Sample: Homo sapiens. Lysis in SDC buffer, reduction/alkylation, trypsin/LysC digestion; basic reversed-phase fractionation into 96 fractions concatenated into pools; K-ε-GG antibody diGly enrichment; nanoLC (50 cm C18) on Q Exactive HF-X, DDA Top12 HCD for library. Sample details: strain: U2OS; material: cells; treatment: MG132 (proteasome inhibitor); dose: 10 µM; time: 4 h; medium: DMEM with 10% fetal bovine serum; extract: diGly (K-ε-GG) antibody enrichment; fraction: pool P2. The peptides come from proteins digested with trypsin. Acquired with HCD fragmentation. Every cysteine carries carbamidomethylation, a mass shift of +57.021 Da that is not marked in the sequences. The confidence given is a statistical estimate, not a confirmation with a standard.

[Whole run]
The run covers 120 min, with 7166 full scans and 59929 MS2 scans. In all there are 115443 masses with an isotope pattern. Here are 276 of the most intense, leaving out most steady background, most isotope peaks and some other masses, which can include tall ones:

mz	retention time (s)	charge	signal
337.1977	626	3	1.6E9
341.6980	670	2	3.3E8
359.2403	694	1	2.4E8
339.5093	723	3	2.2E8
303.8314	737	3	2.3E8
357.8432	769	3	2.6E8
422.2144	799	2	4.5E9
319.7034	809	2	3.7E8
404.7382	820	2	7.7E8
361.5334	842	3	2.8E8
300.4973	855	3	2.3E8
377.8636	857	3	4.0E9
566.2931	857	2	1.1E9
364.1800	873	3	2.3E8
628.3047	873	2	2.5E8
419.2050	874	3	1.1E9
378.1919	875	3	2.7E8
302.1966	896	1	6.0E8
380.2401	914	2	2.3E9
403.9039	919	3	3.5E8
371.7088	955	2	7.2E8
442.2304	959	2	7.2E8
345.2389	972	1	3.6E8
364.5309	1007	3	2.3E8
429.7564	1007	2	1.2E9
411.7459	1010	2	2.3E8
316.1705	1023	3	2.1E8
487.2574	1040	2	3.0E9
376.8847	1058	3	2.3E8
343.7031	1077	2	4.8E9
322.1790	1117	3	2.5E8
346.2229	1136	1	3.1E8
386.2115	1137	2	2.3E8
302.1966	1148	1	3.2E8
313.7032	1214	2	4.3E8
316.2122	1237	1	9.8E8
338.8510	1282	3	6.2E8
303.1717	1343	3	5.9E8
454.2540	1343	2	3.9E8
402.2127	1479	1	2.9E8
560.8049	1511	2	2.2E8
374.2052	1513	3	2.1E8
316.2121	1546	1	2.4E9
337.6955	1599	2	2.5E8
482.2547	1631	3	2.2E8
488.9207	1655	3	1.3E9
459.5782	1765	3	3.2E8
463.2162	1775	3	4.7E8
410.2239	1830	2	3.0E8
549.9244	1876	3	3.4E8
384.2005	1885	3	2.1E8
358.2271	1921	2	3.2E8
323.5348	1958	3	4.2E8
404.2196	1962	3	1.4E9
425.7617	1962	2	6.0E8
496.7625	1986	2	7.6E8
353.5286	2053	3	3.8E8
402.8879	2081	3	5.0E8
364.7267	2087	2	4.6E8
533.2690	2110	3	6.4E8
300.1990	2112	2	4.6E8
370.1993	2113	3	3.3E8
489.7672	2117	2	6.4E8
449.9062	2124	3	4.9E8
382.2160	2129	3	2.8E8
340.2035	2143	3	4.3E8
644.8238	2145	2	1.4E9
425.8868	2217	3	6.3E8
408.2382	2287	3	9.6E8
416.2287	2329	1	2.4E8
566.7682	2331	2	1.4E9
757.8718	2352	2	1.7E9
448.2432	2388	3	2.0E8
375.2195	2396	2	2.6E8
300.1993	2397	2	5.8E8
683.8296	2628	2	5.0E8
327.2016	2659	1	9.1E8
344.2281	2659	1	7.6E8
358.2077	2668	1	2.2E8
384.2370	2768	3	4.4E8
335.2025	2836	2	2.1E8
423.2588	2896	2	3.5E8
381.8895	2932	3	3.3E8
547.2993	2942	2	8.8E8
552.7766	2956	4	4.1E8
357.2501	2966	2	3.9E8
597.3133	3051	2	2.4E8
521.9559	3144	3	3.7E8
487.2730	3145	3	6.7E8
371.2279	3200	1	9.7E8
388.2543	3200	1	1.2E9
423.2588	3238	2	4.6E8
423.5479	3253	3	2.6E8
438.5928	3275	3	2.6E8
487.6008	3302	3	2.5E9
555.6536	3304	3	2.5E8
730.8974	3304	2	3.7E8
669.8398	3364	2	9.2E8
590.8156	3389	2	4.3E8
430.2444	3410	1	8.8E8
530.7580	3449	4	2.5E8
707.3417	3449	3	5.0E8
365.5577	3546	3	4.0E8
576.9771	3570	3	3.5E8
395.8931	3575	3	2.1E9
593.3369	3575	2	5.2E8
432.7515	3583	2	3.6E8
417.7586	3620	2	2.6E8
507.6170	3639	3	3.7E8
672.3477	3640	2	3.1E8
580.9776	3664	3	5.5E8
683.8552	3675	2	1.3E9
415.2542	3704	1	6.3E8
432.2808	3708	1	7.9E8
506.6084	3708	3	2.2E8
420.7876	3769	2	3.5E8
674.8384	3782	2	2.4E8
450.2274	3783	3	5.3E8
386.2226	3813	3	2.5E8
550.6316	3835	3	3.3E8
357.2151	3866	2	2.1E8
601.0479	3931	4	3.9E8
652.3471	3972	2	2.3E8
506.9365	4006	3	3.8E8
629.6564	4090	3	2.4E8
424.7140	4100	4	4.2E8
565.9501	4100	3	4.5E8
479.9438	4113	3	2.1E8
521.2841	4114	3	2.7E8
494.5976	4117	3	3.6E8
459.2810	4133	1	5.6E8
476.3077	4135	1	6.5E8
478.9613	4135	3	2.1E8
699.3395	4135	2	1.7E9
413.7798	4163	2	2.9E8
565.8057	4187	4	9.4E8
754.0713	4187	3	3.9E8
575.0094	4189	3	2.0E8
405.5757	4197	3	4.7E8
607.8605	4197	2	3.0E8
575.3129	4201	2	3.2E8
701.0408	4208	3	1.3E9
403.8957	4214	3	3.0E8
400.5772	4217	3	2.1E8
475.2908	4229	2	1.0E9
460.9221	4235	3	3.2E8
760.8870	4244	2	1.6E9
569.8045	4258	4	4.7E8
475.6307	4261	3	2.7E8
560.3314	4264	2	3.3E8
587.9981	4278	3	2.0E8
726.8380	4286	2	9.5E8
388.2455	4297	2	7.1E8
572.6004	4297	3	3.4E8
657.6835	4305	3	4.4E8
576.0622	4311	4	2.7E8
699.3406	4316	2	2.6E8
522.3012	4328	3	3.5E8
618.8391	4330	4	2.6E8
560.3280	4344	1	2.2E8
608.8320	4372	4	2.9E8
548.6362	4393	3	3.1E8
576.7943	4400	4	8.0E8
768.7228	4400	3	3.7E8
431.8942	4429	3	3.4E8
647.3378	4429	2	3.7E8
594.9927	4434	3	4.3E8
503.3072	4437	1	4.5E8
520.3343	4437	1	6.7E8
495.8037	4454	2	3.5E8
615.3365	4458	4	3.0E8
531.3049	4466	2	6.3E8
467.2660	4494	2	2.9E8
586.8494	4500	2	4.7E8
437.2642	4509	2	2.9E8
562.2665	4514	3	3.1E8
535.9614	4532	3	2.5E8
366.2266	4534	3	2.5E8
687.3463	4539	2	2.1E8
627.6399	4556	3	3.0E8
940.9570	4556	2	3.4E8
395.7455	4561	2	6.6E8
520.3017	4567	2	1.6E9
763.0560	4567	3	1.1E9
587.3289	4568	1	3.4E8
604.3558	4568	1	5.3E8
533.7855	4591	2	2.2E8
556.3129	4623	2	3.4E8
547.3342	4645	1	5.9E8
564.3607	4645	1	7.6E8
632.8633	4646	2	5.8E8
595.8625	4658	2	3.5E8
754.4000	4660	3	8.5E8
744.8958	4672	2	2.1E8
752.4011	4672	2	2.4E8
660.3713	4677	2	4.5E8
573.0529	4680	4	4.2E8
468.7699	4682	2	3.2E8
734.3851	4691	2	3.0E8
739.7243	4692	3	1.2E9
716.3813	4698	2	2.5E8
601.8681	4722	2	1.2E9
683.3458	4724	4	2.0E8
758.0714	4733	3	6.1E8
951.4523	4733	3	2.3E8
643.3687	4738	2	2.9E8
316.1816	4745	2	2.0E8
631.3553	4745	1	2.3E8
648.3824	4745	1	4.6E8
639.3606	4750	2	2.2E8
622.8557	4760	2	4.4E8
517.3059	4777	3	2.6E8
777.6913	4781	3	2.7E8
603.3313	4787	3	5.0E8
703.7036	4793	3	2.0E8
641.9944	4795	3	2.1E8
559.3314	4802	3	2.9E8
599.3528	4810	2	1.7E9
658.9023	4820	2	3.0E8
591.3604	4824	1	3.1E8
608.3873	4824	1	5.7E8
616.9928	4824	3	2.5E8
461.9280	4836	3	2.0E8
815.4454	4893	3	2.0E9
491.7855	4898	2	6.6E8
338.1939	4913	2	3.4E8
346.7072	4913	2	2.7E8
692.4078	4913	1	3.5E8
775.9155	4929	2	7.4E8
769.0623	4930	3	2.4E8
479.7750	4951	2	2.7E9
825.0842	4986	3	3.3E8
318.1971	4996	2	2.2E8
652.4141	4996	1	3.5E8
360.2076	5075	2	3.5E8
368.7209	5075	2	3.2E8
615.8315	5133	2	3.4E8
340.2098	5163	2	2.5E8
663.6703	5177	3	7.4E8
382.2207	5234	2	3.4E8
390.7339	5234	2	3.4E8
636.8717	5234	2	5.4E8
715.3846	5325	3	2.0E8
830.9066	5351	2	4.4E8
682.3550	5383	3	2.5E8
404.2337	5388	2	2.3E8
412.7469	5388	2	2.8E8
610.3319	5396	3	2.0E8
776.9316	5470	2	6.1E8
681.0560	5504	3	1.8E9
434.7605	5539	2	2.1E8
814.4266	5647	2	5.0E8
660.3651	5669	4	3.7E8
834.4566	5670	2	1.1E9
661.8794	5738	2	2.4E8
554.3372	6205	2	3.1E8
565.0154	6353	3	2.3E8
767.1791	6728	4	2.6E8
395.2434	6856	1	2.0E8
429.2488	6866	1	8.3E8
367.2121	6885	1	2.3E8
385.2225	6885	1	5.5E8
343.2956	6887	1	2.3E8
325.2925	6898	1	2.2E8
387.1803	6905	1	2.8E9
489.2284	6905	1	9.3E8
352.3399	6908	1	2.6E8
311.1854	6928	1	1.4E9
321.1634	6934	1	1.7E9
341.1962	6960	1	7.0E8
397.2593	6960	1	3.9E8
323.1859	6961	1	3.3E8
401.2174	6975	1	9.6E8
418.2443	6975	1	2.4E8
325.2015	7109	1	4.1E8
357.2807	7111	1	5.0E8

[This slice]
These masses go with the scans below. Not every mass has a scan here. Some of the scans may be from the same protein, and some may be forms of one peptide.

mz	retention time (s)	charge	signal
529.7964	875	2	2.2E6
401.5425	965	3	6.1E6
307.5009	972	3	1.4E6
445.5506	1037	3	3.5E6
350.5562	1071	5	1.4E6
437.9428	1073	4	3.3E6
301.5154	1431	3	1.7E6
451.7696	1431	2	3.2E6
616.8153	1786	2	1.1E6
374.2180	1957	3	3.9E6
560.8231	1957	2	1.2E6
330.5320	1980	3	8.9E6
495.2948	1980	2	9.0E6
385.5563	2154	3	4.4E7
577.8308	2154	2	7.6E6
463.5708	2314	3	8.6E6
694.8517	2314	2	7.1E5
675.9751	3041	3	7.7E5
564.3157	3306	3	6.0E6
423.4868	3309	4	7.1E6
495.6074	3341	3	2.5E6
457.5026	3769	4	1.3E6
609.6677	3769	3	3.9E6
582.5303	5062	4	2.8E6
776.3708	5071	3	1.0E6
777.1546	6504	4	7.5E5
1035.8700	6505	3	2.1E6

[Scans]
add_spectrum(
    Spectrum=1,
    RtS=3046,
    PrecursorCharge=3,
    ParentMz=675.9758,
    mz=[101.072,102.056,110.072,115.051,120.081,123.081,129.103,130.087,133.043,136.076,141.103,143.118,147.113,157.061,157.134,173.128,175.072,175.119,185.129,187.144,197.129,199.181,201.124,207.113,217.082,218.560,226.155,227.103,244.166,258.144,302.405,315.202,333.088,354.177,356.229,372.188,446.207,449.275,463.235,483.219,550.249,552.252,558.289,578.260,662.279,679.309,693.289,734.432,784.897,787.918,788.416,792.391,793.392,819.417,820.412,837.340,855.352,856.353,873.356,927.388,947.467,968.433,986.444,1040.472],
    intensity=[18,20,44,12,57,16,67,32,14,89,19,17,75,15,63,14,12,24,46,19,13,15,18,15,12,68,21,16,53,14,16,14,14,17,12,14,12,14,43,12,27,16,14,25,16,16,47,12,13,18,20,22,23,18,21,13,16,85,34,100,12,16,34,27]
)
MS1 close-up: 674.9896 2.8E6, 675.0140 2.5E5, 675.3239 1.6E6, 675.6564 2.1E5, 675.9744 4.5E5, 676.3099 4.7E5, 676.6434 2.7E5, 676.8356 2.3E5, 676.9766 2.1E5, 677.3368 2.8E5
Interpreted peaks:
147.113,y1 +K
463.235,y4 +CGV
578.260,y5 +D
693.289,y6 +D
856.353,y7 +Y
927.388,y8 +A
1040.472,y9 +I
372.188,b2 +EK[GG]
873.356,b7
986.444,b8 +I
129.103,y1-H2O
130.087,y1-NH3
446.207,y4-NH3
354.177,b2-H2O
483.219,b3-H2O
855.352,b7-H2O
968.433,b8-H2O
102.056,a1
157.134,int IA-CO
185.129,int IA
333.088,int DCG
133.043,Imm-C(cam)
136.076,Imm-Y
Ranked matches:
1. EK[GG]EAEDGIIAYDDCGVK (confident)
Protein: Cold shock domain-containing protein E1 (CSDE1, O75534)

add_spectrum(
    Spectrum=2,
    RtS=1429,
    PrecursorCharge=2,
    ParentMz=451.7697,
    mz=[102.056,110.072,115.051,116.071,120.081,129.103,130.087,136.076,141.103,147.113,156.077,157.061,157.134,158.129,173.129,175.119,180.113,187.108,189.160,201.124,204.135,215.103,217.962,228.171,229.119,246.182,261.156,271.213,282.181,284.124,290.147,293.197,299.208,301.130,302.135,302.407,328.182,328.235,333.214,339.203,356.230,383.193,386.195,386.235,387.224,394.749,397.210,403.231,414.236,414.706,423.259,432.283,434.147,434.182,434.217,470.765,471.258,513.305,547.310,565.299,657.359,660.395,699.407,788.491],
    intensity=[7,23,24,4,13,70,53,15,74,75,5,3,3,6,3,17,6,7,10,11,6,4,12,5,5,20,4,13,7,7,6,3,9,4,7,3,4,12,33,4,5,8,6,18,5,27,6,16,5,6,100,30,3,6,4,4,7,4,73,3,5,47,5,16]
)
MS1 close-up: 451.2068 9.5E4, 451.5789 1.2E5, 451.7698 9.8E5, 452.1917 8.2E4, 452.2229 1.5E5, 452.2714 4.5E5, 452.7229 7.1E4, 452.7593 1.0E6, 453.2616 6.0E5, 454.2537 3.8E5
Interpreted peaks:
147.113,y1 +K
246.182,y2 +V
333.214,y3 +S
432.283,y4 +V
547.310,y5 +D
660.395,y6 +L
356.230,b2 +K[GG]L
471.258,b3 +D
657.359,b5 +VS
129.103,y1-H2O
130.087,y1-NH3
228.171,y2-H2O
339.203,b2-NH3
328.235,a2
284.124,int DVS-H2O
302.135,int DVS
Ranked matches:
1. K[GG]LDVSVK (confident)
Protein: Extended synaptotagmin-1 (ESYT1, Q9BSJ8)

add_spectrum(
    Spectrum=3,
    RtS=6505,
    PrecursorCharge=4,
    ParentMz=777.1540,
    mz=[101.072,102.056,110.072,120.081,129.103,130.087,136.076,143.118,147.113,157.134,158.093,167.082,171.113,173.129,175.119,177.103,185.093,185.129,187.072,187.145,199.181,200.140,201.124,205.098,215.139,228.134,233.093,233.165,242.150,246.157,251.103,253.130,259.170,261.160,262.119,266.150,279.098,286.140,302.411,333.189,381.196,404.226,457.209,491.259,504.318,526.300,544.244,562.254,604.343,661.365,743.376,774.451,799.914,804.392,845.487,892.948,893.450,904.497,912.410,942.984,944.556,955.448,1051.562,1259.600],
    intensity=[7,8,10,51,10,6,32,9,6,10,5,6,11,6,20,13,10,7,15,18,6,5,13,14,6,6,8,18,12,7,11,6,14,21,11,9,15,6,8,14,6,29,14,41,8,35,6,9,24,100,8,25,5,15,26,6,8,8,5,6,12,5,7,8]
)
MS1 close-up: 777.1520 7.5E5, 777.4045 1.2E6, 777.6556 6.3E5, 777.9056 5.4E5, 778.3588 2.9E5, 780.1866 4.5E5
Interpreted peaks:
175.119,y1 +R
246.157,y2 +A
333.189,y3 +S
404.226,y4 +A
491.259,y5 +S
604.343,y6 +L
661.365,y7 +G
774.451,y8 +L
845.487,y9 +A
944.556,y10 +V
279.098,b2 +YD
562.254,b5 +PSV
804.392,b6 +K[GG]
158.093,y1-NH3
544.244,b5-H2O
251.103,a2
143.118,int IG-CO
157.134,int AL-CO
167.082,int PS-H2O
171.113,int IG
173.129,int LS-CO
177.103,int GF-CO
185.093,int PS
185.129,int AL
187.072,int EG
201.124,int LS
205.098,int GF
228.134,int GIG
242.150,int ALG
286.140,int DIG
457.209,int PPFD
526.300,int PSVK[GG]
102.056,Imm-E
120.081,Imm-F
136.076,Imm-Y
Ranked matches:
1. YDPSVK[GG]PPFDIGFEGIGEVVALGLSASAR (probable)
Protein: Prostaglandin reductase 3 (PTGR3, Q8N4Q0)

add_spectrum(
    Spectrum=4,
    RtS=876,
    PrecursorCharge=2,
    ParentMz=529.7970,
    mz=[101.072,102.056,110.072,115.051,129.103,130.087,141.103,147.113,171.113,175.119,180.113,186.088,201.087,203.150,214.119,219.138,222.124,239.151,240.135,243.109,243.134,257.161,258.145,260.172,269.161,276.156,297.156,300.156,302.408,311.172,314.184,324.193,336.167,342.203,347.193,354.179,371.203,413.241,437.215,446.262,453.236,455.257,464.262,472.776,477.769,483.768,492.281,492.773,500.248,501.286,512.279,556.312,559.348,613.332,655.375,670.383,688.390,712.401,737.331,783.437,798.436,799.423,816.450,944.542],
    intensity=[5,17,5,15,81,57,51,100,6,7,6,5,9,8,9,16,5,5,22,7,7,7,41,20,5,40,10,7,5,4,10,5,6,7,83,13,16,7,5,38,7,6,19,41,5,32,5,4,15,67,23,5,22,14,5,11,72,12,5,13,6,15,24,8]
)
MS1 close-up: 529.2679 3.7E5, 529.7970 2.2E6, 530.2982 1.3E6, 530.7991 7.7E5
Interpreted peaks:
147.113,y1 +K
276.156,y2 +E
347.193,y3 +A
446.262,y4 +V
559.348,y5 +I
688.390,y6 +E
816.450,y7 +Q
371.203,b2 +K[GG]Q
500.248,b3 +E
613.332,b4 +I
712.401,b5 +V
783.437,b6 +A
129.103,y1-H2O
130.087,y1-NH3
258.145,y2-H2O
670.383,y6-H2O
798.436,y7-H2O
799.423,y7-NH3
354.179,b2-NH3
171.113,int VA
201.087,int AE
243.134,int EI
300.156,int VAE
324.193,int EIV-H2O
342.203,int EIV
413.241,int EIVA
101.072,Imm-Q
102.056,Imm-E
Ranked matches:
1. K[GG]QEIVAEK (confident)
Protein: Coronin-1C (CORO1C, Q9ULV4)

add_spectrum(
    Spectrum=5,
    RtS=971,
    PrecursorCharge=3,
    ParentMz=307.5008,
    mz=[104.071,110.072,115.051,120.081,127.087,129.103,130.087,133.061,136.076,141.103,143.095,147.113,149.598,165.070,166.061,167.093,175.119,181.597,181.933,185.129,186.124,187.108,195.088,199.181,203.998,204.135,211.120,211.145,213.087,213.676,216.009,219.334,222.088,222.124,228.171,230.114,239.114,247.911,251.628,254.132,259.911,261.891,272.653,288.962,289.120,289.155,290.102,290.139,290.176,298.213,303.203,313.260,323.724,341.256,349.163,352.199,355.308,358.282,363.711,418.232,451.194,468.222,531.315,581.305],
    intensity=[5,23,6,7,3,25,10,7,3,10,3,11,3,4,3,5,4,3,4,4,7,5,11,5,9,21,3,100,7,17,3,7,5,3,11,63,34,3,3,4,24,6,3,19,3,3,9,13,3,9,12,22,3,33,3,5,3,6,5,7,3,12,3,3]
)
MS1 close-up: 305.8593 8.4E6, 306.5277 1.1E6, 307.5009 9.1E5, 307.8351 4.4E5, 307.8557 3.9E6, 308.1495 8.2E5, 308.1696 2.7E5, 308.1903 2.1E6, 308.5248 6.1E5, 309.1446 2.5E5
Interpreted peaks:
147.113,y1 +K
204.135,y2 +G
303.203,y3 +V
418.232,y4 +D
531.315,y5 +L
129.103,y1-H2O
130.087,y1-NH3
186.124,y2-H2O
187.108,y2-NH3
Ranked matches:
1. M[Oxidation]K[GG]LDVGK (probable)
Protein: Extended synaptotagmin-1 (ESYT1, Q9BSJ8)

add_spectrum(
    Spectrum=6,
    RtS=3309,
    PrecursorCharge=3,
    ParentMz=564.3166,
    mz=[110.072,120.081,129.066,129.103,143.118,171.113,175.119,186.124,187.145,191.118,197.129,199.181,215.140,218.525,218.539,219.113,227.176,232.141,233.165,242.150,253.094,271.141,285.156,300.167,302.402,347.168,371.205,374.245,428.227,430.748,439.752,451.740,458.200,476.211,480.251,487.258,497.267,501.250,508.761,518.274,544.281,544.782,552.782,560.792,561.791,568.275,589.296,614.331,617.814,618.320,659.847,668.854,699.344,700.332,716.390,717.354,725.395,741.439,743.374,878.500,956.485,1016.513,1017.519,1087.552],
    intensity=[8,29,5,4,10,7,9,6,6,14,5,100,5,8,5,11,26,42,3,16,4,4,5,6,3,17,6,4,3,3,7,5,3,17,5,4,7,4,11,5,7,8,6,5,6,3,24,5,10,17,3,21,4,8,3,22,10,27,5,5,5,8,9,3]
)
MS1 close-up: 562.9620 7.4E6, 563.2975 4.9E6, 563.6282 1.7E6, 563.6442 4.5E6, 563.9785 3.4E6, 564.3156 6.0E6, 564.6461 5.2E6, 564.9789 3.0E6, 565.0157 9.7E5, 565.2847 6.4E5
Interpreted peaks:
175.119,y1 +R
741.439,y5
878.500,y6 +H
439.752,y6 2+
497.267,y7 2+ +D
561.791,y8 2+ +E
668.854,y10 2+ +TL
725.395,y11 2+ +L
129.066,b2 +AG
242.150,b3 +L
552.782,y8-H2O 2+
659.847,y10-H2O 2+
716.390,y11-H2O 2+
110.072,Imm-H
Ranked matches:
1. AGLLTLEDHPNIK[GG]R (probable)
Protein: Membrane-bound transcription factor site-1 protease (MBTPS1, Q14703)
Probable co-eluting peptide: VANVELYYR, 2+, precursor 563.80. Ions: b2 171.113, b3 285.156, y3 501.250, y4 614.331, y5 743.374, y7 956.485

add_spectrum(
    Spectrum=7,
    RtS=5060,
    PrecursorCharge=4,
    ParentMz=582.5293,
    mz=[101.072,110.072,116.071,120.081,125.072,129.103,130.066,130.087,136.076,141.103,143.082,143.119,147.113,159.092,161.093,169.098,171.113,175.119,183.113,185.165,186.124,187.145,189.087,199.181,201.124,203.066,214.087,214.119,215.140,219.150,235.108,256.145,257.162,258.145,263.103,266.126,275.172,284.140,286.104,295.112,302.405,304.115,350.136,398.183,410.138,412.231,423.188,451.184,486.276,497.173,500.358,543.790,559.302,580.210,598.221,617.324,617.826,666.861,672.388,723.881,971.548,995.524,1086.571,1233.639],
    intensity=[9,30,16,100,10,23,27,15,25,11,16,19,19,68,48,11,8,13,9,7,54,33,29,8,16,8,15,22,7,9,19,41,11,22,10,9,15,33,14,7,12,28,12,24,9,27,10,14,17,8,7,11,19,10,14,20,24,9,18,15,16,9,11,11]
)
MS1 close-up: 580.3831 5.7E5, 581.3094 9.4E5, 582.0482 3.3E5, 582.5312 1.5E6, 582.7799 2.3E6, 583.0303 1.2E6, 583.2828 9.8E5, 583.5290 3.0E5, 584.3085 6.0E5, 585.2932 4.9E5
Interpreted peaks:
147.113,y1 +K
275.172,y2 +Q
412.231,y3 +H
559.302,y4 +F
672.388,y5 +L
971.548,y7 +GK[GG]
486.276,y7 2+
1086.571,y8 +D
543.790,y8 2+
1233.639,y9 +F
617.324,y9 2+
666.861,y10 2+ +V
723.881,y11 2+ +N
189.087,b2 +TS
304.115,b3 +D
451.184,b4 +F
598.221,b5 +M[Oxidation]
129.103,y1-H2O
130.087,y1-NH3
257.162,y2-H2O
258.145,y2-NH3
286.104,b3-H2O
580.210,b5-H2O
161.093,a2
423.188,a4
186.124,int NV-CO
203.066,int SD
214.119,int NV
235.108,int DF-CO
256.145,int PW-CO
263.103,int DF
266.126,int HQ
284.140,int PW
295.112,int FM[Oxidation]
350.136,int SDF
398.183,int PWN
410.138,int DFM[Oxidation]
497.173,int SDFM[Oxidation]
101.072,Imm-Q
110.072,Imm-H
120.081,Imm-F
159.092,Imm-W
617.826,y9 2+ 13C
Ranked matches:
1. TSDFM[Oxidation]PWNVFDGK[GG]LFHQK (confident)
Protein: Constitutive coactivator of peroxisome proliferator-activated receptor gamma (FAM120B, Q96EK7)

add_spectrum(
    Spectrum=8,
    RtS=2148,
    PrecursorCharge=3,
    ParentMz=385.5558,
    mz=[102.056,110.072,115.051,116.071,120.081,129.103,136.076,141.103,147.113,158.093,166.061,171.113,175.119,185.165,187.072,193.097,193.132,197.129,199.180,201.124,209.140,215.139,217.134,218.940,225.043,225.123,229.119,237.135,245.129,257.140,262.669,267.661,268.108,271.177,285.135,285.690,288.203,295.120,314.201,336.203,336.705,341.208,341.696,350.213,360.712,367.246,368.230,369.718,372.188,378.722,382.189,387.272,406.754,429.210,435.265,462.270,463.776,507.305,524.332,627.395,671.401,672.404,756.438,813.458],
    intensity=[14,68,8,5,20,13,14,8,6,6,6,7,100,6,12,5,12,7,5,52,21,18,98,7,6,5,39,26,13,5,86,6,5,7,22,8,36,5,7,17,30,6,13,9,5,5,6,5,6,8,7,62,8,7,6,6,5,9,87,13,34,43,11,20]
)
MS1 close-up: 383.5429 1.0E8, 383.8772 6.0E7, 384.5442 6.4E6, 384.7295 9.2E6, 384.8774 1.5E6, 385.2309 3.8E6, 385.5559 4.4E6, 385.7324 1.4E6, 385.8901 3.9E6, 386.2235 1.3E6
Interpreted peaks:
175.119,y1 +R
288.203,y2 +L
193.132,y3 2+ +P
627.395,y4 +K[GG]
314.201,y4 2+
756.438,y5 +E
378.722,y5 2+
813.458,y6 +G
463.776,y7 2+ +L
229.119,b2 +VE
158.093,y1-NH3
271.177,y2-NH3
367.246,y3-H2O
368.230,y3-NH3
369.718,y5-H2O 2+
201.124,a2
429.210,int GEK[GG]
102.056,Imm-E
Ranked matches:
1. VELGEK[GG]PLR (confident)
Protein: Extended synaptotagmin-1 (ESYT1, Q9BSJ8)

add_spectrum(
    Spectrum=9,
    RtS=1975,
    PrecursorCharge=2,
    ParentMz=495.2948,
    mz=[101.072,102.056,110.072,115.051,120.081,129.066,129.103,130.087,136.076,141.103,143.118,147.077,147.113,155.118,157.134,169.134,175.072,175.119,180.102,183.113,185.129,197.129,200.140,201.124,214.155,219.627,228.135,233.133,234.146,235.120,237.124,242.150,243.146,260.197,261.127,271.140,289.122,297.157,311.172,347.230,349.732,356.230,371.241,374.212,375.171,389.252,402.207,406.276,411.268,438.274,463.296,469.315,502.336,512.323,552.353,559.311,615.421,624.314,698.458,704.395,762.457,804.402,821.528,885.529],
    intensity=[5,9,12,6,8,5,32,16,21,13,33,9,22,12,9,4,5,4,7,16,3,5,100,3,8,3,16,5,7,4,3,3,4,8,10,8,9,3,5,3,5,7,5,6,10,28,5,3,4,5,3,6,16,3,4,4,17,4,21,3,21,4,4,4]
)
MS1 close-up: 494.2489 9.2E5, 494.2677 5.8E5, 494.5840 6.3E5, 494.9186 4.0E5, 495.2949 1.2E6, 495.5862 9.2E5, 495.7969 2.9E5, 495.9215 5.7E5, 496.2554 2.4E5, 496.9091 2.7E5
Interpreted peaks:
147.113,y1 +K
389.252,y2 +K[GG]
502.336,y3 +L
615.421,y4 +L
762.457,y5 +M[Oxidation]
438.274,y6 2+ +I
228.135,b2 +NI
375.171,b3 +M[Oxidation]
129.103,y1-H2O
130.087,y1-NH3
371.241,y2-H2O
698.458,y5-CH4SO
406.276,y6-CH4SO 2+
311.172,b3-CH4SO
200.140,a2
463.296,p-CH4SO 2+
374.212,int IM[Oxidation]L
469.315,int LLK[GG]
Ranked matches:
1. NIM[Oxidation]LLK[GG]K (confident)
Protein: Cold shock domain-containing protein E1 (CSDE1, O75534)

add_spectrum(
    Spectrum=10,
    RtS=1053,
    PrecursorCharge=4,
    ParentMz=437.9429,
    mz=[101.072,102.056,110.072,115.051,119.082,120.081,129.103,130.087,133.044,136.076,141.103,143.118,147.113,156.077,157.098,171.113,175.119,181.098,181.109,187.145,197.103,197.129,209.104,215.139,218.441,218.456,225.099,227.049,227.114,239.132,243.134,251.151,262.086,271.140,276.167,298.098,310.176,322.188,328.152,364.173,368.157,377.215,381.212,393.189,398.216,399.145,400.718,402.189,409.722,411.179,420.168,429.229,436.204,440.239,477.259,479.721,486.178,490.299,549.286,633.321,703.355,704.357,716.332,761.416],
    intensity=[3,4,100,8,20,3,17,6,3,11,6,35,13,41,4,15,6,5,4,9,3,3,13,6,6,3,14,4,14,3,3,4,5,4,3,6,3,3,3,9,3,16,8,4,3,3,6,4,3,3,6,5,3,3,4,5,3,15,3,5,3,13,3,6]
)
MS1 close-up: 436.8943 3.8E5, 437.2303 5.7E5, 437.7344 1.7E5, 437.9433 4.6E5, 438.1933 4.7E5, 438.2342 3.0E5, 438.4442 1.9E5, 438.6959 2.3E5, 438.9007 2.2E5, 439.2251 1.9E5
Interpreted peaks:
156.077,y1 +H
227.114,y2 +A
364.173,y3 +H
477.259,y4 +I
239.132,y4 2+
436.204,y7 2+ +PCH
479.721,y8 2+ +S
262.086,b2 +TC
399.145,b3 +H
486.178,b4 +S
209.104,y2-H2O
322.188,int IHA
393.189,int HSPA
411.179,int CHI
716.332,int PCHIHA
110.072,Imm-H
133.044,Imm-C(cam)
Ranked matches:
1. TCHSPAHSPCHIHAH (confident)
Protein: Thrombospondin-3 (THBS3, P49746)

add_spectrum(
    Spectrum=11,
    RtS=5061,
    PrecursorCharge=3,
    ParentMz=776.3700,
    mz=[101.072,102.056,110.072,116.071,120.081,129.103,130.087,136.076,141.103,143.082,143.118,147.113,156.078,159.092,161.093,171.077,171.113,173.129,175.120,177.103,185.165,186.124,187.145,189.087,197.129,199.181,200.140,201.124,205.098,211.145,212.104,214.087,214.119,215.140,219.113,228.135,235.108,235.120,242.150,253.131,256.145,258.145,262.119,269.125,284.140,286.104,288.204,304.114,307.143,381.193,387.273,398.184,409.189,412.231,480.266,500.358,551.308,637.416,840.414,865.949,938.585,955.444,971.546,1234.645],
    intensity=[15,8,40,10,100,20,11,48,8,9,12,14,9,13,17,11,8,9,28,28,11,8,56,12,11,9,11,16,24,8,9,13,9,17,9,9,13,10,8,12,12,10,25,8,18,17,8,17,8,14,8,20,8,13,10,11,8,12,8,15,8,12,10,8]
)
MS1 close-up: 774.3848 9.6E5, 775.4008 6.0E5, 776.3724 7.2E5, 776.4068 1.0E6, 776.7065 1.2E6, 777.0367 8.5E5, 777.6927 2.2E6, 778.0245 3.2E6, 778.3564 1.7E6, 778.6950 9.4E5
Same neutral mass as scan 7, in a different charge state and at about the same time. Recurring here: that scan's b2, b3, y1, y3 and y7.
Interpreted peaks:
147.113,y1 +K
412.231,y3 +HQ
971.546,y7
189.087,b2 +TS
304.114,b3 +D
129.103,y1-H2O
130.087,y1-NH3
258.145,y2-NH3
171.077,b2-H2O
286.104,b3-H2O
161.093,a2
398.184,int PWN
101.072,Imm-Q
110.072,Imm-H
120.081,Imm-F
159.092,Imm-W
Ranked matches:
1. TSDFM[Oxidation]PWNVFDGK[GG]LFHQK (probable)
Protein: Constitutive coactivator of peroxisome proliferator-activated receptor gamma (FAM120B, Q96EK7)

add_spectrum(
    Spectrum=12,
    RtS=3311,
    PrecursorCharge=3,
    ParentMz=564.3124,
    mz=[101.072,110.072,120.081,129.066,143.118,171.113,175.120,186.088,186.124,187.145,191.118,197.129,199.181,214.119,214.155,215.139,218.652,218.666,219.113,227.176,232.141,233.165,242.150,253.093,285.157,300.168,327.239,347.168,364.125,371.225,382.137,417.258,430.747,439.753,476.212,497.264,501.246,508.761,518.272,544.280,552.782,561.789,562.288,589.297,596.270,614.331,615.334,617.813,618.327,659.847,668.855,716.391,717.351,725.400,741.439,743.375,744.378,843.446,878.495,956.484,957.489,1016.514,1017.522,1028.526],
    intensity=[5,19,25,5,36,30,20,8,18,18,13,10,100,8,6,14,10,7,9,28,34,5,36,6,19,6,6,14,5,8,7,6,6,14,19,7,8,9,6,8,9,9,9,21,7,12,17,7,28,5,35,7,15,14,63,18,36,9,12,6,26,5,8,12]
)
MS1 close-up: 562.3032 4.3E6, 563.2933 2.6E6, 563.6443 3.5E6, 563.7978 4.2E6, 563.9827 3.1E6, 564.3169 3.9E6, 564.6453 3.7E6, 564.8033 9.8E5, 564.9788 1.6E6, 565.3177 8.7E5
Same precursor as scan 6 and at about the same time. Recurring here: scan 6's y1, y5, y6, y6 2+, y7 2+, y8 2+, y10 2+ and y11 2+.
Interpreted peaks:
175.120,y1 +R
417.258,y2 +K[GG]
741.439,y5 +PNI
371.225,y5 2+
878.495,y6 +H
439.753,y6 2+
497.264,y7 2+ +D
561.789,y8 2+ +E
618.327,y9 2+ +L
668.855,y10 2+ +T
725.400,y11 2+ +L
129.066,b2 +AG
242.150,b3 +L
552.782,y8-H2O 2+
659.847,y10-H2O 2+
716.391,y11-H2O 2+
101.072,a2
214.155,a3
364.125,int EDH-H2O
382.137,int EDH
110.072,Imm-H
562.288,y8 2+ 13C
Ranked matches:
1. AGLLTLEDHPNIK[GG]R (confident)
Protein: Membrane-bound transcription factor site-1 protease (MBTPS1, Q14703)
Probable co-eluting peptide: VANVELYYR, 2+, precursor 563.80. Ions: b2 171.113, b3 285.157, y3 501.246, y4 614.331, y5 743.375, y7 956.484

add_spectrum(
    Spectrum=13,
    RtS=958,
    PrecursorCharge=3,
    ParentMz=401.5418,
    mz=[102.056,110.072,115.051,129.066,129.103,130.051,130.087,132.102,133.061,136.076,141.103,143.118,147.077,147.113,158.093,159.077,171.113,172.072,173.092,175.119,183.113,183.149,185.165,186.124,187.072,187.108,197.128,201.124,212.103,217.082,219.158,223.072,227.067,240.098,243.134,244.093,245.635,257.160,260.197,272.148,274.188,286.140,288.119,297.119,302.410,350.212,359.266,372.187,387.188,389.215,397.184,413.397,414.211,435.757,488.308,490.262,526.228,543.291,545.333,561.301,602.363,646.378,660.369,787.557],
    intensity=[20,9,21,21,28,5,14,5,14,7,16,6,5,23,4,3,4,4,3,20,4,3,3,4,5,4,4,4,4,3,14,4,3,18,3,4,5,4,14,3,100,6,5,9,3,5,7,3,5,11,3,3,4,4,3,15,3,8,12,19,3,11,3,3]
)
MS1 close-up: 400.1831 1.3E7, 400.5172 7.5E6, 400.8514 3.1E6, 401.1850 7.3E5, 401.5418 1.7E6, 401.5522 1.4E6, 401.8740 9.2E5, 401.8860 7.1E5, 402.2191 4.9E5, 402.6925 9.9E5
Interpreted peaks:
175.119,y1 +R
274.188,y2 +V
389.215,y3 +D
490.262,y4 +T
245.635,y4 2+
561.301,y5 +A
660.369,y6 +V
172.072,b2 +NG
414.211,b3 +K[GG]
158.093,y1-NH3
257.160,y2-NH3
372.187,y3-NH3
543.291,y5-H2O
272.148,y5-H2O 2+
397.184,b3-NH3
526.228,b4-NH3
288.119,int ATD
387.188,int VATD
102.056,Imm-E
Ranked matches:
1. NGK[GG]EVATDVR (confident)
Protein: Cold shock domain-containing protein E1 (CSDE1, O75534)

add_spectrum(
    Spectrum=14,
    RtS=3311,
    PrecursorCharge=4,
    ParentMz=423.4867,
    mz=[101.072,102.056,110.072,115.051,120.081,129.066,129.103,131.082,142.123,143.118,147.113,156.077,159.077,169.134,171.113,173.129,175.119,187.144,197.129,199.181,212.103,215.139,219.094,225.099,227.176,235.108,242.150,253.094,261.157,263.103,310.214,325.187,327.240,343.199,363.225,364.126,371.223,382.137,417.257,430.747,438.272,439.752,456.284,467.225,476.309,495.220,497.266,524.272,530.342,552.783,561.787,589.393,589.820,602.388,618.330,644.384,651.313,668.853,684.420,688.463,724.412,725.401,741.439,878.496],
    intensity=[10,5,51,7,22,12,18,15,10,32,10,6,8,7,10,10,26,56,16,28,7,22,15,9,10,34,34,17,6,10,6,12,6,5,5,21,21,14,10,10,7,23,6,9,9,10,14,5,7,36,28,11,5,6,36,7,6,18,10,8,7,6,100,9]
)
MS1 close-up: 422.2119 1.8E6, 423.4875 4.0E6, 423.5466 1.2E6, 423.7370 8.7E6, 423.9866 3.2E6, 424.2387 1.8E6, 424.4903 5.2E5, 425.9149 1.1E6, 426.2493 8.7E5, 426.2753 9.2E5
The same neutral mass as scan 12, at another charge and at about the same time. The peaks in common include that scan's y5 2+, y6, y6 2+, y7 2+, y8 2+, y9 2+, y10 2+ and y11 2+.
Interpreted peaks:
175.119,y1 +R
417.257,y2 +K[GG]
530.342,y3 +I
644.384,y4 +N
741.439,y5 +P
371.223,y5 2+
878.496,y6 +H
439.752,y6 2+
497.266,y7 2+ +D
561.787,y8 2+ +E
618.330,y9 2+ +L
668.853,y10 2+ +T
725.401,y11 2+ +L
129.066,b2 +AG
242.150,b3 +L
456.284,b5 +LT
724.412,y5-NH3
552.783,y8-H2O 2+
438.272,b5-H2O
101.072,a2
143.118,int GL-CO
171.113,int GL
187.144,int LT-CO
197.129,int LT-H2O
199.181,int LL-CO
212.103,int PN
215.139,int LT
225.099,int DH-CO
227.176,int LL
253.094,int DH
325.187,int PNI
364.126,int EDH-H2O
382.137,int EDH
495.220,int LEDH
102.056,Imm-E
110.072,Imm-H
Ranked matches:
1. AGLLTLEDHPNIK[GG]R (confident)
Protein: Membrane-bound transcription factor site-1 protease (MBTPS1, Q14703)

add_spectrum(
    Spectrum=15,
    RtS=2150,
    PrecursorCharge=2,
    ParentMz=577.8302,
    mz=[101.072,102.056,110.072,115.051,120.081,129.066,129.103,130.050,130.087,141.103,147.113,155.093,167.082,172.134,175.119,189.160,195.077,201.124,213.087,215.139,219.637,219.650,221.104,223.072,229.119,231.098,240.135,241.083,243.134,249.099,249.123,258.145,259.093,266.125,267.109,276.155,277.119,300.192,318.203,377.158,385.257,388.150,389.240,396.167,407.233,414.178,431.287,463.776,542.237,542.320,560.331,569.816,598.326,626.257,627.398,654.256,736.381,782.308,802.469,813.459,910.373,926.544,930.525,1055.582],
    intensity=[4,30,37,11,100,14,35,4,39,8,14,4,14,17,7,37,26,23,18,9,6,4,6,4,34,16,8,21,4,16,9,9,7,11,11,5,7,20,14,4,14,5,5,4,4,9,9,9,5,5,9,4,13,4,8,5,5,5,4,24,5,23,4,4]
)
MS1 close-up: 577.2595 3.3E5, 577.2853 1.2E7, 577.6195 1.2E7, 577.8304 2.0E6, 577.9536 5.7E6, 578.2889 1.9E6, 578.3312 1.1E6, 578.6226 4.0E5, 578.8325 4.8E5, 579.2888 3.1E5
Same neutral mass as scan 8, at another charge and at about the same time. The peaks in common include scan 8's b2, y1, y4, y6 and y7 2+.
Interpreted peaks:
175.119,y1 +R
385.257,y3 +PL
627.398,y4 +K[GG]
813.459,y6 +GE
407.233,y6 2+
926.544,y7 +L
463.776,y7 2+
1055.582,y8 +E
229.119,b2 +VE
201.124,a2
102.056,Imm-E
Ranked matches:
1. VELGEK[GG]PLR (confident)
Protein: Extended synaptotagmin-1 (ESYT1, Q9BSJ8)

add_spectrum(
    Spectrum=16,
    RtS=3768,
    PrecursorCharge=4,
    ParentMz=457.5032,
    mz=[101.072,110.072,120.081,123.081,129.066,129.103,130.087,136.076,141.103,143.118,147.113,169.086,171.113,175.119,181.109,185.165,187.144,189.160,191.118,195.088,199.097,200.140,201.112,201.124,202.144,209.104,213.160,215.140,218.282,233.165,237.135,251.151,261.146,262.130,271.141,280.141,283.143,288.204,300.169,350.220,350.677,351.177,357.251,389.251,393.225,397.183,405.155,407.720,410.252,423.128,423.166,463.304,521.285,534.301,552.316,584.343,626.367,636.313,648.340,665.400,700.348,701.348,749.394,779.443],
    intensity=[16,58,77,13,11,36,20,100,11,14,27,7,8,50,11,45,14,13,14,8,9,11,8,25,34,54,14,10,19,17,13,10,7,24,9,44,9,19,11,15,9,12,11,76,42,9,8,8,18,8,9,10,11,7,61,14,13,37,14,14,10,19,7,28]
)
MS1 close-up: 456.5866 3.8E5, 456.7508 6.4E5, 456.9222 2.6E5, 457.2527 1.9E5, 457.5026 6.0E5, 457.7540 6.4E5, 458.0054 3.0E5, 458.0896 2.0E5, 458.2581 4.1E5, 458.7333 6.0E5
Interpreted peaks:
175.119,y1 +R
288.204,y2 +I
389.251,y3 +T
552.316,y4 +Y
665.400,y5 +I
779.443,y6 +N
209.104,b2 +HA
280.141,b3 +A
393.225,b4 +L
521.285,b5 +Q
261.146,b5 2+
636.313,b6 +D
749.394,b7 +I
534.301,y4-H2O
262.130,b3-H2O
181.109,a2
143.118,int IG-CO
171.113,int IG
187.144,int TI-CO
215.140,int TI
300.169,int GK[GG]
101.072,Imm-Q
110.072,Imm-H
136.076,Imm-Y
Ranked matches:
1. HAALQDIGK[GG]NIYTIR (confident)
Protein: RNA-binding protein NOB1 (NOB1, Q9ULX3)

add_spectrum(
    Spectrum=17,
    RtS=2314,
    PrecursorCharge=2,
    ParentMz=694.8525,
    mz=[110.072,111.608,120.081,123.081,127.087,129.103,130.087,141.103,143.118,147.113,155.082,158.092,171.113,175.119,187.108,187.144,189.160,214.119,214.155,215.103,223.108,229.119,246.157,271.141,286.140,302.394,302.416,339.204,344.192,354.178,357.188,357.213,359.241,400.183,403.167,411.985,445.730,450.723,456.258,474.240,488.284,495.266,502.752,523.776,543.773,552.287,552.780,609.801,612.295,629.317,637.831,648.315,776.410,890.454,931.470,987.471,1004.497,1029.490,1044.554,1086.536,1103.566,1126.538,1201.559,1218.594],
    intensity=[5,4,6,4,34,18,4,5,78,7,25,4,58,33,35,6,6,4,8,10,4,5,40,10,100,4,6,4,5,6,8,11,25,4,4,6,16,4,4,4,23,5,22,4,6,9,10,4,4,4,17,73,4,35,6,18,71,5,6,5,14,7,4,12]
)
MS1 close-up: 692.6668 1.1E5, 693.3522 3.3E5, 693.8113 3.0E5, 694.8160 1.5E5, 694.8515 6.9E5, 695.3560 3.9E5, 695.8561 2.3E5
Interpreted peaks:
175.119,y1 +R
246.157,y2 +A
359.241,y3 +I
488.284,y4 +E
648.315,y5 +C
890.454,y6 +K[GG]
445.730,y6 2+
1004.497,y7 +N
502.752,y7 2+
1103.566,y8 +V
552.287,y8 2+
1218.594,y9 +D
609.801,y9 2+
171.113,b2 +GL
286.140,b3 +D
158.092,y1-NH3
987.471,y7-NH3
1086.536,y8-NH3
543.773,y8-NH3 2+
1201.559,y9-NH3
143.118,a2
187.108,int DV-CO
214.119,int VN
215.103,int DV
229.119,int LD
357.188,int NK[GG]
403.167,int CEI
456.258,int VNK[GG]
Ranked matches:
1. GLDVNK[GG]CEIAR (confident)
Protein: Coronin-1C (CORO1C, Q9ULV4)

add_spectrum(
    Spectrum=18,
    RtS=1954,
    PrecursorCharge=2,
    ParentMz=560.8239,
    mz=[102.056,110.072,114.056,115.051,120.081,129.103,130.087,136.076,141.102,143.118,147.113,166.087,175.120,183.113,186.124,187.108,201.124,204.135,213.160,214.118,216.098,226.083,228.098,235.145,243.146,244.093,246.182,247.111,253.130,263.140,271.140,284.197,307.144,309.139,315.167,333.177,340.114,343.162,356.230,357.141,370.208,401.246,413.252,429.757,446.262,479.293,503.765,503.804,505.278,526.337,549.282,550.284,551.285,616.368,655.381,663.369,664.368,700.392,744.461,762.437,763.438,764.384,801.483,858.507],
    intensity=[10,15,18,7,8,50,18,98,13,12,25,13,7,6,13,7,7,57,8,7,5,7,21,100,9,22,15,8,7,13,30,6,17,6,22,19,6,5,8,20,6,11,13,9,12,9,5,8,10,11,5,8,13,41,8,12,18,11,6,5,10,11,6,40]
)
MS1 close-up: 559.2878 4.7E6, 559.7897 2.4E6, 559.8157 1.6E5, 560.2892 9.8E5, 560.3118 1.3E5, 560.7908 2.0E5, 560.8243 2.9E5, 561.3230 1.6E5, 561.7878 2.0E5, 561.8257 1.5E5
Interpreted peaks:
147.113,y1 +K
204.135,y2 +G
333.177,y3 +E
446.262,y4 +I
616.368,y6 +GL
858.507,y7 +K[GG]
429.757,y7 2+
479.293,y8 2+ +V
263.140,b2 +YV
505.278,b3 +K[GG]
129.103,y1-H2O
130.087,y1-NH3
186.124,y2-H2O
187.108,y2-NH3
315.167,y3-H2O
235.145,a2
284.197,int GLI
413.252,int K[GG]GL
526.337,int K[GG]GLI
102.056,Imm-E
136.076,Imm-Y
Ranked matches:
1. YVK[GG]GLIEGK (confident)
Protein: Extended synaptotagmin-1 (ESYT1, Q9BSJ8)

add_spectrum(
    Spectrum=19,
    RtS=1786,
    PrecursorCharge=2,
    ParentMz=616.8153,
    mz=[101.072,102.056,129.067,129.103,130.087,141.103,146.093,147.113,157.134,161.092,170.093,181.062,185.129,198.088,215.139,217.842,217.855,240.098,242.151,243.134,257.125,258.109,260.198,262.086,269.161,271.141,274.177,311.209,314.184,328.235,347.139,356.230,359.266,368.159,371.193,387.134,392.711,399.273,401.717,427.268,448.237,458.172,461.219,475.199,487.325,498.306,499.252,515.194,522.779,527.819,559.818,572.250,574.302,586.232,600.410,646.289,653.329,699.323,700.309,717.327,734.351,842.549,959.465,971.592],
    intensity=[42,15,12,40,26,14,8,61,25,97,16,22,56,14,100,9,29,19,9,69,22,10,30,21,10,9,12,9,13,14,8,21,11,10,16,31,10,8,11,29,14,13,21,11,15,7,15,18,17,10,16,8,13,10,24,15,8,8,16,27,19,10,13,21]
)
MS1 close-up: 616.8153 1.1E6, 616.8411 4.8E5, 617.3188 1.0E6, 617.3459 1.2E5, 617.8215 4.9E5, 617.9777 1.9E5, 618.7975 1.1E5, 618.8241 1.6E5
Interpreted peaks:
161.092,y2 +AA
274.177,y3 +I
243.134,b2 +LE
371.193,b3 +Q
499.252,b4 +Q
646.289,b5 +M[Oxidation]
717.327,b6 +A
959.465,b7 +K[GG]
498.306,y4-H2O
653.329,b6-CH4SO
215.139,a2
347.139,int QM[Oxidation]A
427.268,int AK[GG]I
461.219,int M[Oxidation]AK[GG]
475.199,int QQM[Oxidation]A
574.302,int M[Oxidation]AK[GG]I
101.072,Imm-Q
102.056,Imm-E
Ranked matches:
1. LEQQM[Oxidation]AK[GG]IAA (probable)
Protein: Coronin-1C (CORO1C, Q9ULV4)

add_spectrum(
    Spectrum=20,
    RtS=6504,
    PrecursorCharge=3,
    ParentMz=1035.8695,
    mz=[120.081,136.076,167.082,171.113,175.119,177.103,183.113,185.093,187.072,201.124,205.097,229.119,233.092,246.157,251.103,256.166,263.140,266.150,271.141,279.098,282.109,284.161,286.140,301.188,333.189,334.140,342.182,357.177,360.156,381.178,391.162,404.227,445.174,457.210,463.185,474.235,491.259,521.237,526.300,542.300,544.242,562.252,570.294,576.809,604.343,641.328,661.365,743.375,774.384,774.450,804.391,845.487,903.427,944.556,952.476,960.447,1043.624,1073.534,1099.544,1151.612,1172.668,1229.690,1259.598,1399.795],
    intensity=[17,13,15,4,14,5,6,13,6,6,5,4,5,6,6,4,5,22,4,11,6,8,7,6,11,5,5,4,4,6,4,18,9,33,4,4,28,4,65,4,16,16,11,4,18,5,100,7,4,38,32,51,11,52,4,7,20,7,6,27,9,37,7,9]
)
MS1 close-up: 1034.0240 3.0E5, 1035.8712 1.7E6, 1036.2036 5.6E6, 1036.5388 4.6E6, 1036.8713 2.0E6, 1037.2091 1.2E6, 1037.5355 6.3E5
The same neutral mass as scan 3, in a different charge state and at about the same time. Shared peaks include scan 3's y3, y4, y5, y6, y7, y8, y9 and y10.
Interpreted peaks:
175.119,y1 +R
246.157,y2 +A
333.189,y3 +S
404.227,y4 +A
491.259,y5 +S
604.343,y6 +L
661.365,y7 +G
774.450,y8 +L
845.487,y9 +A
944.556,y10 +V
1043.624,y11 +V
1172.668,y12 +E
1229.690,y13 +G
1399.795,y15 +GI
1151.612,y23 2+
279.098,b2 +YD
463.185,b4 +PS
562.252,b5 +V
804.391,b6 +K[GG]
474.235,y5-NH3
445.174,b4-H2O
544.242,b5-H2O
251.103,a2
167.082,int PS-H2O
171.113,int IG
177.103,int GF-CO
183.113,int LS-H2O
185.093,int PS
187.072,int EG
201.124,int LS
205.097,int GF
229.119,int DI
266.150,int PSV-H2O
284.161,int PSV
286.140,int DIG
334.140,int GFE
342.182,int PPF
357.177,int EGIG
360.156,int PFD
391.162,int GFEG
457.210,int PPFD
526.300,int PSVK[GG]
570.294,int PPFDI
120.081,Imm-F
136.076,Imm-Y
Ranked matches:
1. YDPSVK[GG]PPFDIGFEGIGEVVALGLSASAR (confident)
Protein: Prostaglandin reductase 3 (PTGR3, Q8N4Q0)

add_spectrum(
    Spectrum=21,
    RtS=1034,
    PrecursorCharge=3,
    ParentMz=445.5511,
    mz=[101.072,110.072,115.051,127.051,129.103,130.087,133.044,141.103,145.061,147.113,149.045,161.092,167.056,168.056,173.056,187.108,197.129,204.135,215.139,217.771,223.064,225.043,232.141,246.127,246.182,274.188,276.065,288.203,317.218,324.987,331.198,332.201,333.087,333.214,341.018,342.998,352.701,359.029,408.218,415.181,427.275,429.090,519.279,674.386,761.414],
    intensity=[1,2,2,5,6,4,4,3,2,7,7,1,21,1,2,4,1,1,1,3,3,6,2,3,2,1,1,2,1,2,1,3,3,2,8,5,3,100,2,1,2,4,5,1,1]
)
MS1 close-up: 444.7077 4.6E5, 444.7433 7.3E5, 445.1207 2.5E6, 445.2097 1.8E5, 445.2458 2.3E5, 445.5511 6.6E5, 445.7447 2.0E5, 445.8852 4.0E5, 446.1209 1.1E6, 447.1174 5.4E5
Interpreted peaks:
147.113,y1 +K
246.182,y2 +V
333.214,y3 +S
519.279,y5 +GE
761.414,y6 +K[GG]
173.056,b2 +GD
333.087,b3 +C
129.103,y1-H2O
130.087,y1-NH3
145.061,a2
101.072,Imm-Q
133.044,Imm-C(cam)
Ranked matches:
1. GDCLQK[GG]GESVK (probable)
Protein: Cold shock domain-containing protein E1 (CSDE1, O75534)

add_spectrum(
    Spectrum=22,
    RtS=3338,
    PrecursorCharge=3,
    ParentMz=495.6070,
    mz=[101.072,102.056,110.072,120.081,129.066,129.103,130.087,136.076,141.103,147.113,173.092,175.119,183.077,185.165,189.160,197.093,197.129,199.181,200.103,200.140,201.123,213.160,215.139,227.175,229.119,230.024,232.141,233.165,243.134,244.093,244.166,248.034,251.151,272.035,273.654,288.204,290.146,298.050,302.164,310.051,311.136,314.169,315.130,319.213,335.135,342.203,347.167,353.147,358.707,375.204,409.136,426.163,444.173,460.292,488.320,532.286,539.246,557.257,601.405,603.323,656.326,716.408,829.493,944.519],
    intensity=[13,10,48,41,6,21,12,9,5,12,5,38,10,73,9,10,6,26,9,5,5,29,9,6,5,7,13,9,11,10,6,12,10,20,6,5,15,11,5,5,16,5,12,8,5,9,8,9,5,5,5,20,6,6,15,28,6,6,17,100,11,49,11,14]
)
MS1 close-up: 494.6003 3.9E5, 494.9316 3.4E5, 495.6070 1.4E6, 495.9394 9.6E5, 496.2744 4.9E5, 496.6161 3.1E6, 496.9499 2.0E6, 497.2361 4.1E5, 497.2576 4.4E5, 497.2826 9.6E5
Interpreted peaks:
175.119,y1 +R
290.146,y2 +D
532.286,y3 +K[GG]
603.323,y4 +A
302.164,y4 2+
716.408,y5 +I
358.707,y5 2+
829.493,y6 +L
944.519,y7 +D
213.160,b2 +VL
342.203,b3 +E
656.326,b6 +AQD
185.165,a2
199.181,int LI-CO
200.103,int AQ
201.123,int DL-CO
215.139,int LE-CO
227.175,int LI
229.119,int DL
243.134,int LE
244.093,int QD
314.169,int LEA
315.130,int AQD
444.173,int EAQD
101.072,Imm-Q
102.056,Imm-E
Ranked matches:
1. VLEAQDLIAK[GG]DR (confident)
Protein: Extended synaptotagmin-1 (ESYT1, Q9BSJ8)

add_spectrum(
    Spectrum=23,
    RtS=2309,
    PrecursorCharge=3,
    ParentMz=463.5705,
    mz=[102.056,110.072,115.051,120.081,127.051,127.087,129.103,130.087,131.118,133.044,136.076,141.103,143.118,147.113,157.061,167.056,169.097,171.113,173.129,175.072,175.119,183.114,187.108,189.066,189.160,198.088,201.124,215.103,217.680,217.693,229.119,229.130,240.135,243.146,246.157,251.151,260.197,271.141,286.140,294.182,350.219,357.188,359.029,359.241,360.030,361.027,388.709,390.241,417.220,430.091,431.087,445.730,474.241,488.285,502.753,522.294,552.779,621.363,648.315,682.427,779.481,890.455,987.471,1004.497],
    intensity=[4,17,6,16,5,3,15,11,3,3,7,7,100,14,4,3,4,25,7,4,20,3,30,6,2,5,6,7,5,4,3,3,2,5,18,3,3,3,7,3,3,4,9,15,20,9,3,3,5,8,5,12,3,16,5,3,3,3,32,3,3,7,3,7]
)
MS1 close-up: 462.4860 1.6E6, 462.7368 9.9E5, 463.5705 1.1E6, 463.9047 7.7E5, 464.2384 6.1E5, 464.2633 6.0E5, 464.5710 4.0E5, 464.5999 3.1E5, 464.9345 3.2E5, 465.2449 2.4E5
Same neutral mass as scan 17, in a different charge state and at about the same time. Shared peaks include that scan's y2, y3, y4, y5, y6, y6 2+, y7 and y7 2+.
Interpreted peaks:
175.119,y1 +R
246.157,y2 +A
359.241,y3 +I
488.285,y4 +E
648.315,y5 +C
890.455,y6 +K[GG]
445.730,y6 2+
1004.497,y7 +N
502.753,y7 2+
171.113,b2 +GL
286.140,b3 +D
229.130,y2-NH3
987.471,y7-NH3
143.118,a2
187.108,int DV-CO
201.124,int LD-CO
215.103,int DV
229.119,int LD
357.188,int NK[GG]
102.056,Imm-E
133.044,Imm-C(cam)
Ranked matches:
1. GLDVNK[GG]CEIAR (confident)
Protein: Coronin-1C (CORO1C, Q9ULV4)

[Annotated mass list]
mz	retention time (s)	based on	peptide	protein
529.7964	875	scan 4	K[GG]QEIVAEK	CORO1C
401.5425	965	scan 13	NGK[GG]EVATDVR	CSDE1
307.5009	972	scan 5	M[Oxidation]K[GG]LDVGK	ESYT1
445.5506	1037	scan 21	GDCLQK[GG]GESVK	CSDE1
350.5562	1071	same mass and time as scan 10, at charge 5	TCHSPAHSPCHIHAH	THBS3
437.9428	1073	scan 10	TCHSPAHSPCHIHAH	THBS3
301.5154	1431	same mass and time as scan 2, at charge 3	K[GG]LDVSVK	ESYT1
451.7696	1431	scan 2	K[GG]LDVSVK	ESYT1
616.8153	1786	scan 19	LEQQM[Oxidation]AK[GG]IAA	CORO1C
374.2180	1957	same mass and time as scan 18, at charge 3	YVK[GG]GLIEGK	ESYT1
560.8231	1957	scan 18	YVK[GG]GLIEGK	ESYT1
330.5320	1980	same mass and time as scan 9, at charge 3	NIM[Oxidation]LLK[GG]K	CSDE1
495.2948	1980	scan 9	NIM[Oxidation]LLK[GG]K	CSDE1
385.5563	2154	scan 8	VELGEK[GG]PLR	ESYT1
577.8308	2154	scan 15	VELGEK[GG]PLR	ESYT1
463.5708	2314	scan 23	GLDVNK[GG]CEIAR	CORO1C
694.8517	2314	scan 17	GLDVNK[GG]CEIAR	CORO1C
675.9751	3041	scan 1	EK[GG]EAEDGIIAYDDCGVK	CSDE1
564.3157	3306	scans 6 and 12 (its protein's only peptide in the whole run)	AGLLTLEDHPNIK[GG]R	MBTPS1 (rests on one peptide)
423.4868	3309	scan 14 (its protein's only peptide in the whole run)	AGLLTLEDHPNIK[GG]R	MBTPS1 (rests on one peptide)
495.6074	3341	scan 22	VLEAQDLIAK[GG]DR	ESYT1
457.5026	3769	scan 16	HAALQDIGK[GG]NIYTIR	NOB1
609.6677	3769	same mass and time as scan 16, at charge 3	HAALQDIGK[GG]NIYTIR	NOB1
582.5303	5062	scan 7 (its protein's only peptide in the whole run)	TSDFM[Oxidation]PWNVFDGK[GG]LFHQK	FAM120B (rests on one peptide)
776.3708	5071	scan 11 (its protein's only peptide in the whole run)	TSDFM[Oxidation]PWNVFDGK[GG]LFHQK	FAM120B (rests on one peptide)
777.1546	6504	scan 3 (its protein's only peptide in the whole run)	YDPSVK[GG]PPFDIGFEGIGEVVALGLSASAR	PTGR3 (rests on one peptide)
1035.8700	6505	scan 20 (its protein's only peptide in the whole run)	YDPSVK[GG]PPFDIGFEGIGEVVALGLSASAR	PTGR3 (rests on one peptide)

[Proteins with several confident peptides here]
- Scans 1, 9, 13 and 21: 4 peptides of Cold shock domain-containing protein E1 (CSDE1, O75534). These scans cover residues 175-181, 237-246, 451-467 and 643-653 of its 798 residues.
- Scans 2, 5, 8, 15, 18 and 22: 5 peptides of Extended synaptotagmin-1 (ESYT1, Q9BSJ8). These scans cover residues 184-192, 347-355, 416-422, 653-664 and 1054-1060 of its 1104 residues.
- Scans 4, 17, 19 and 23: 3 peptides of Coronin-1C (CORO1C, Q9ULV4). These scans cover residues 205-212, 324-334 and 465-474 of its 474 residues.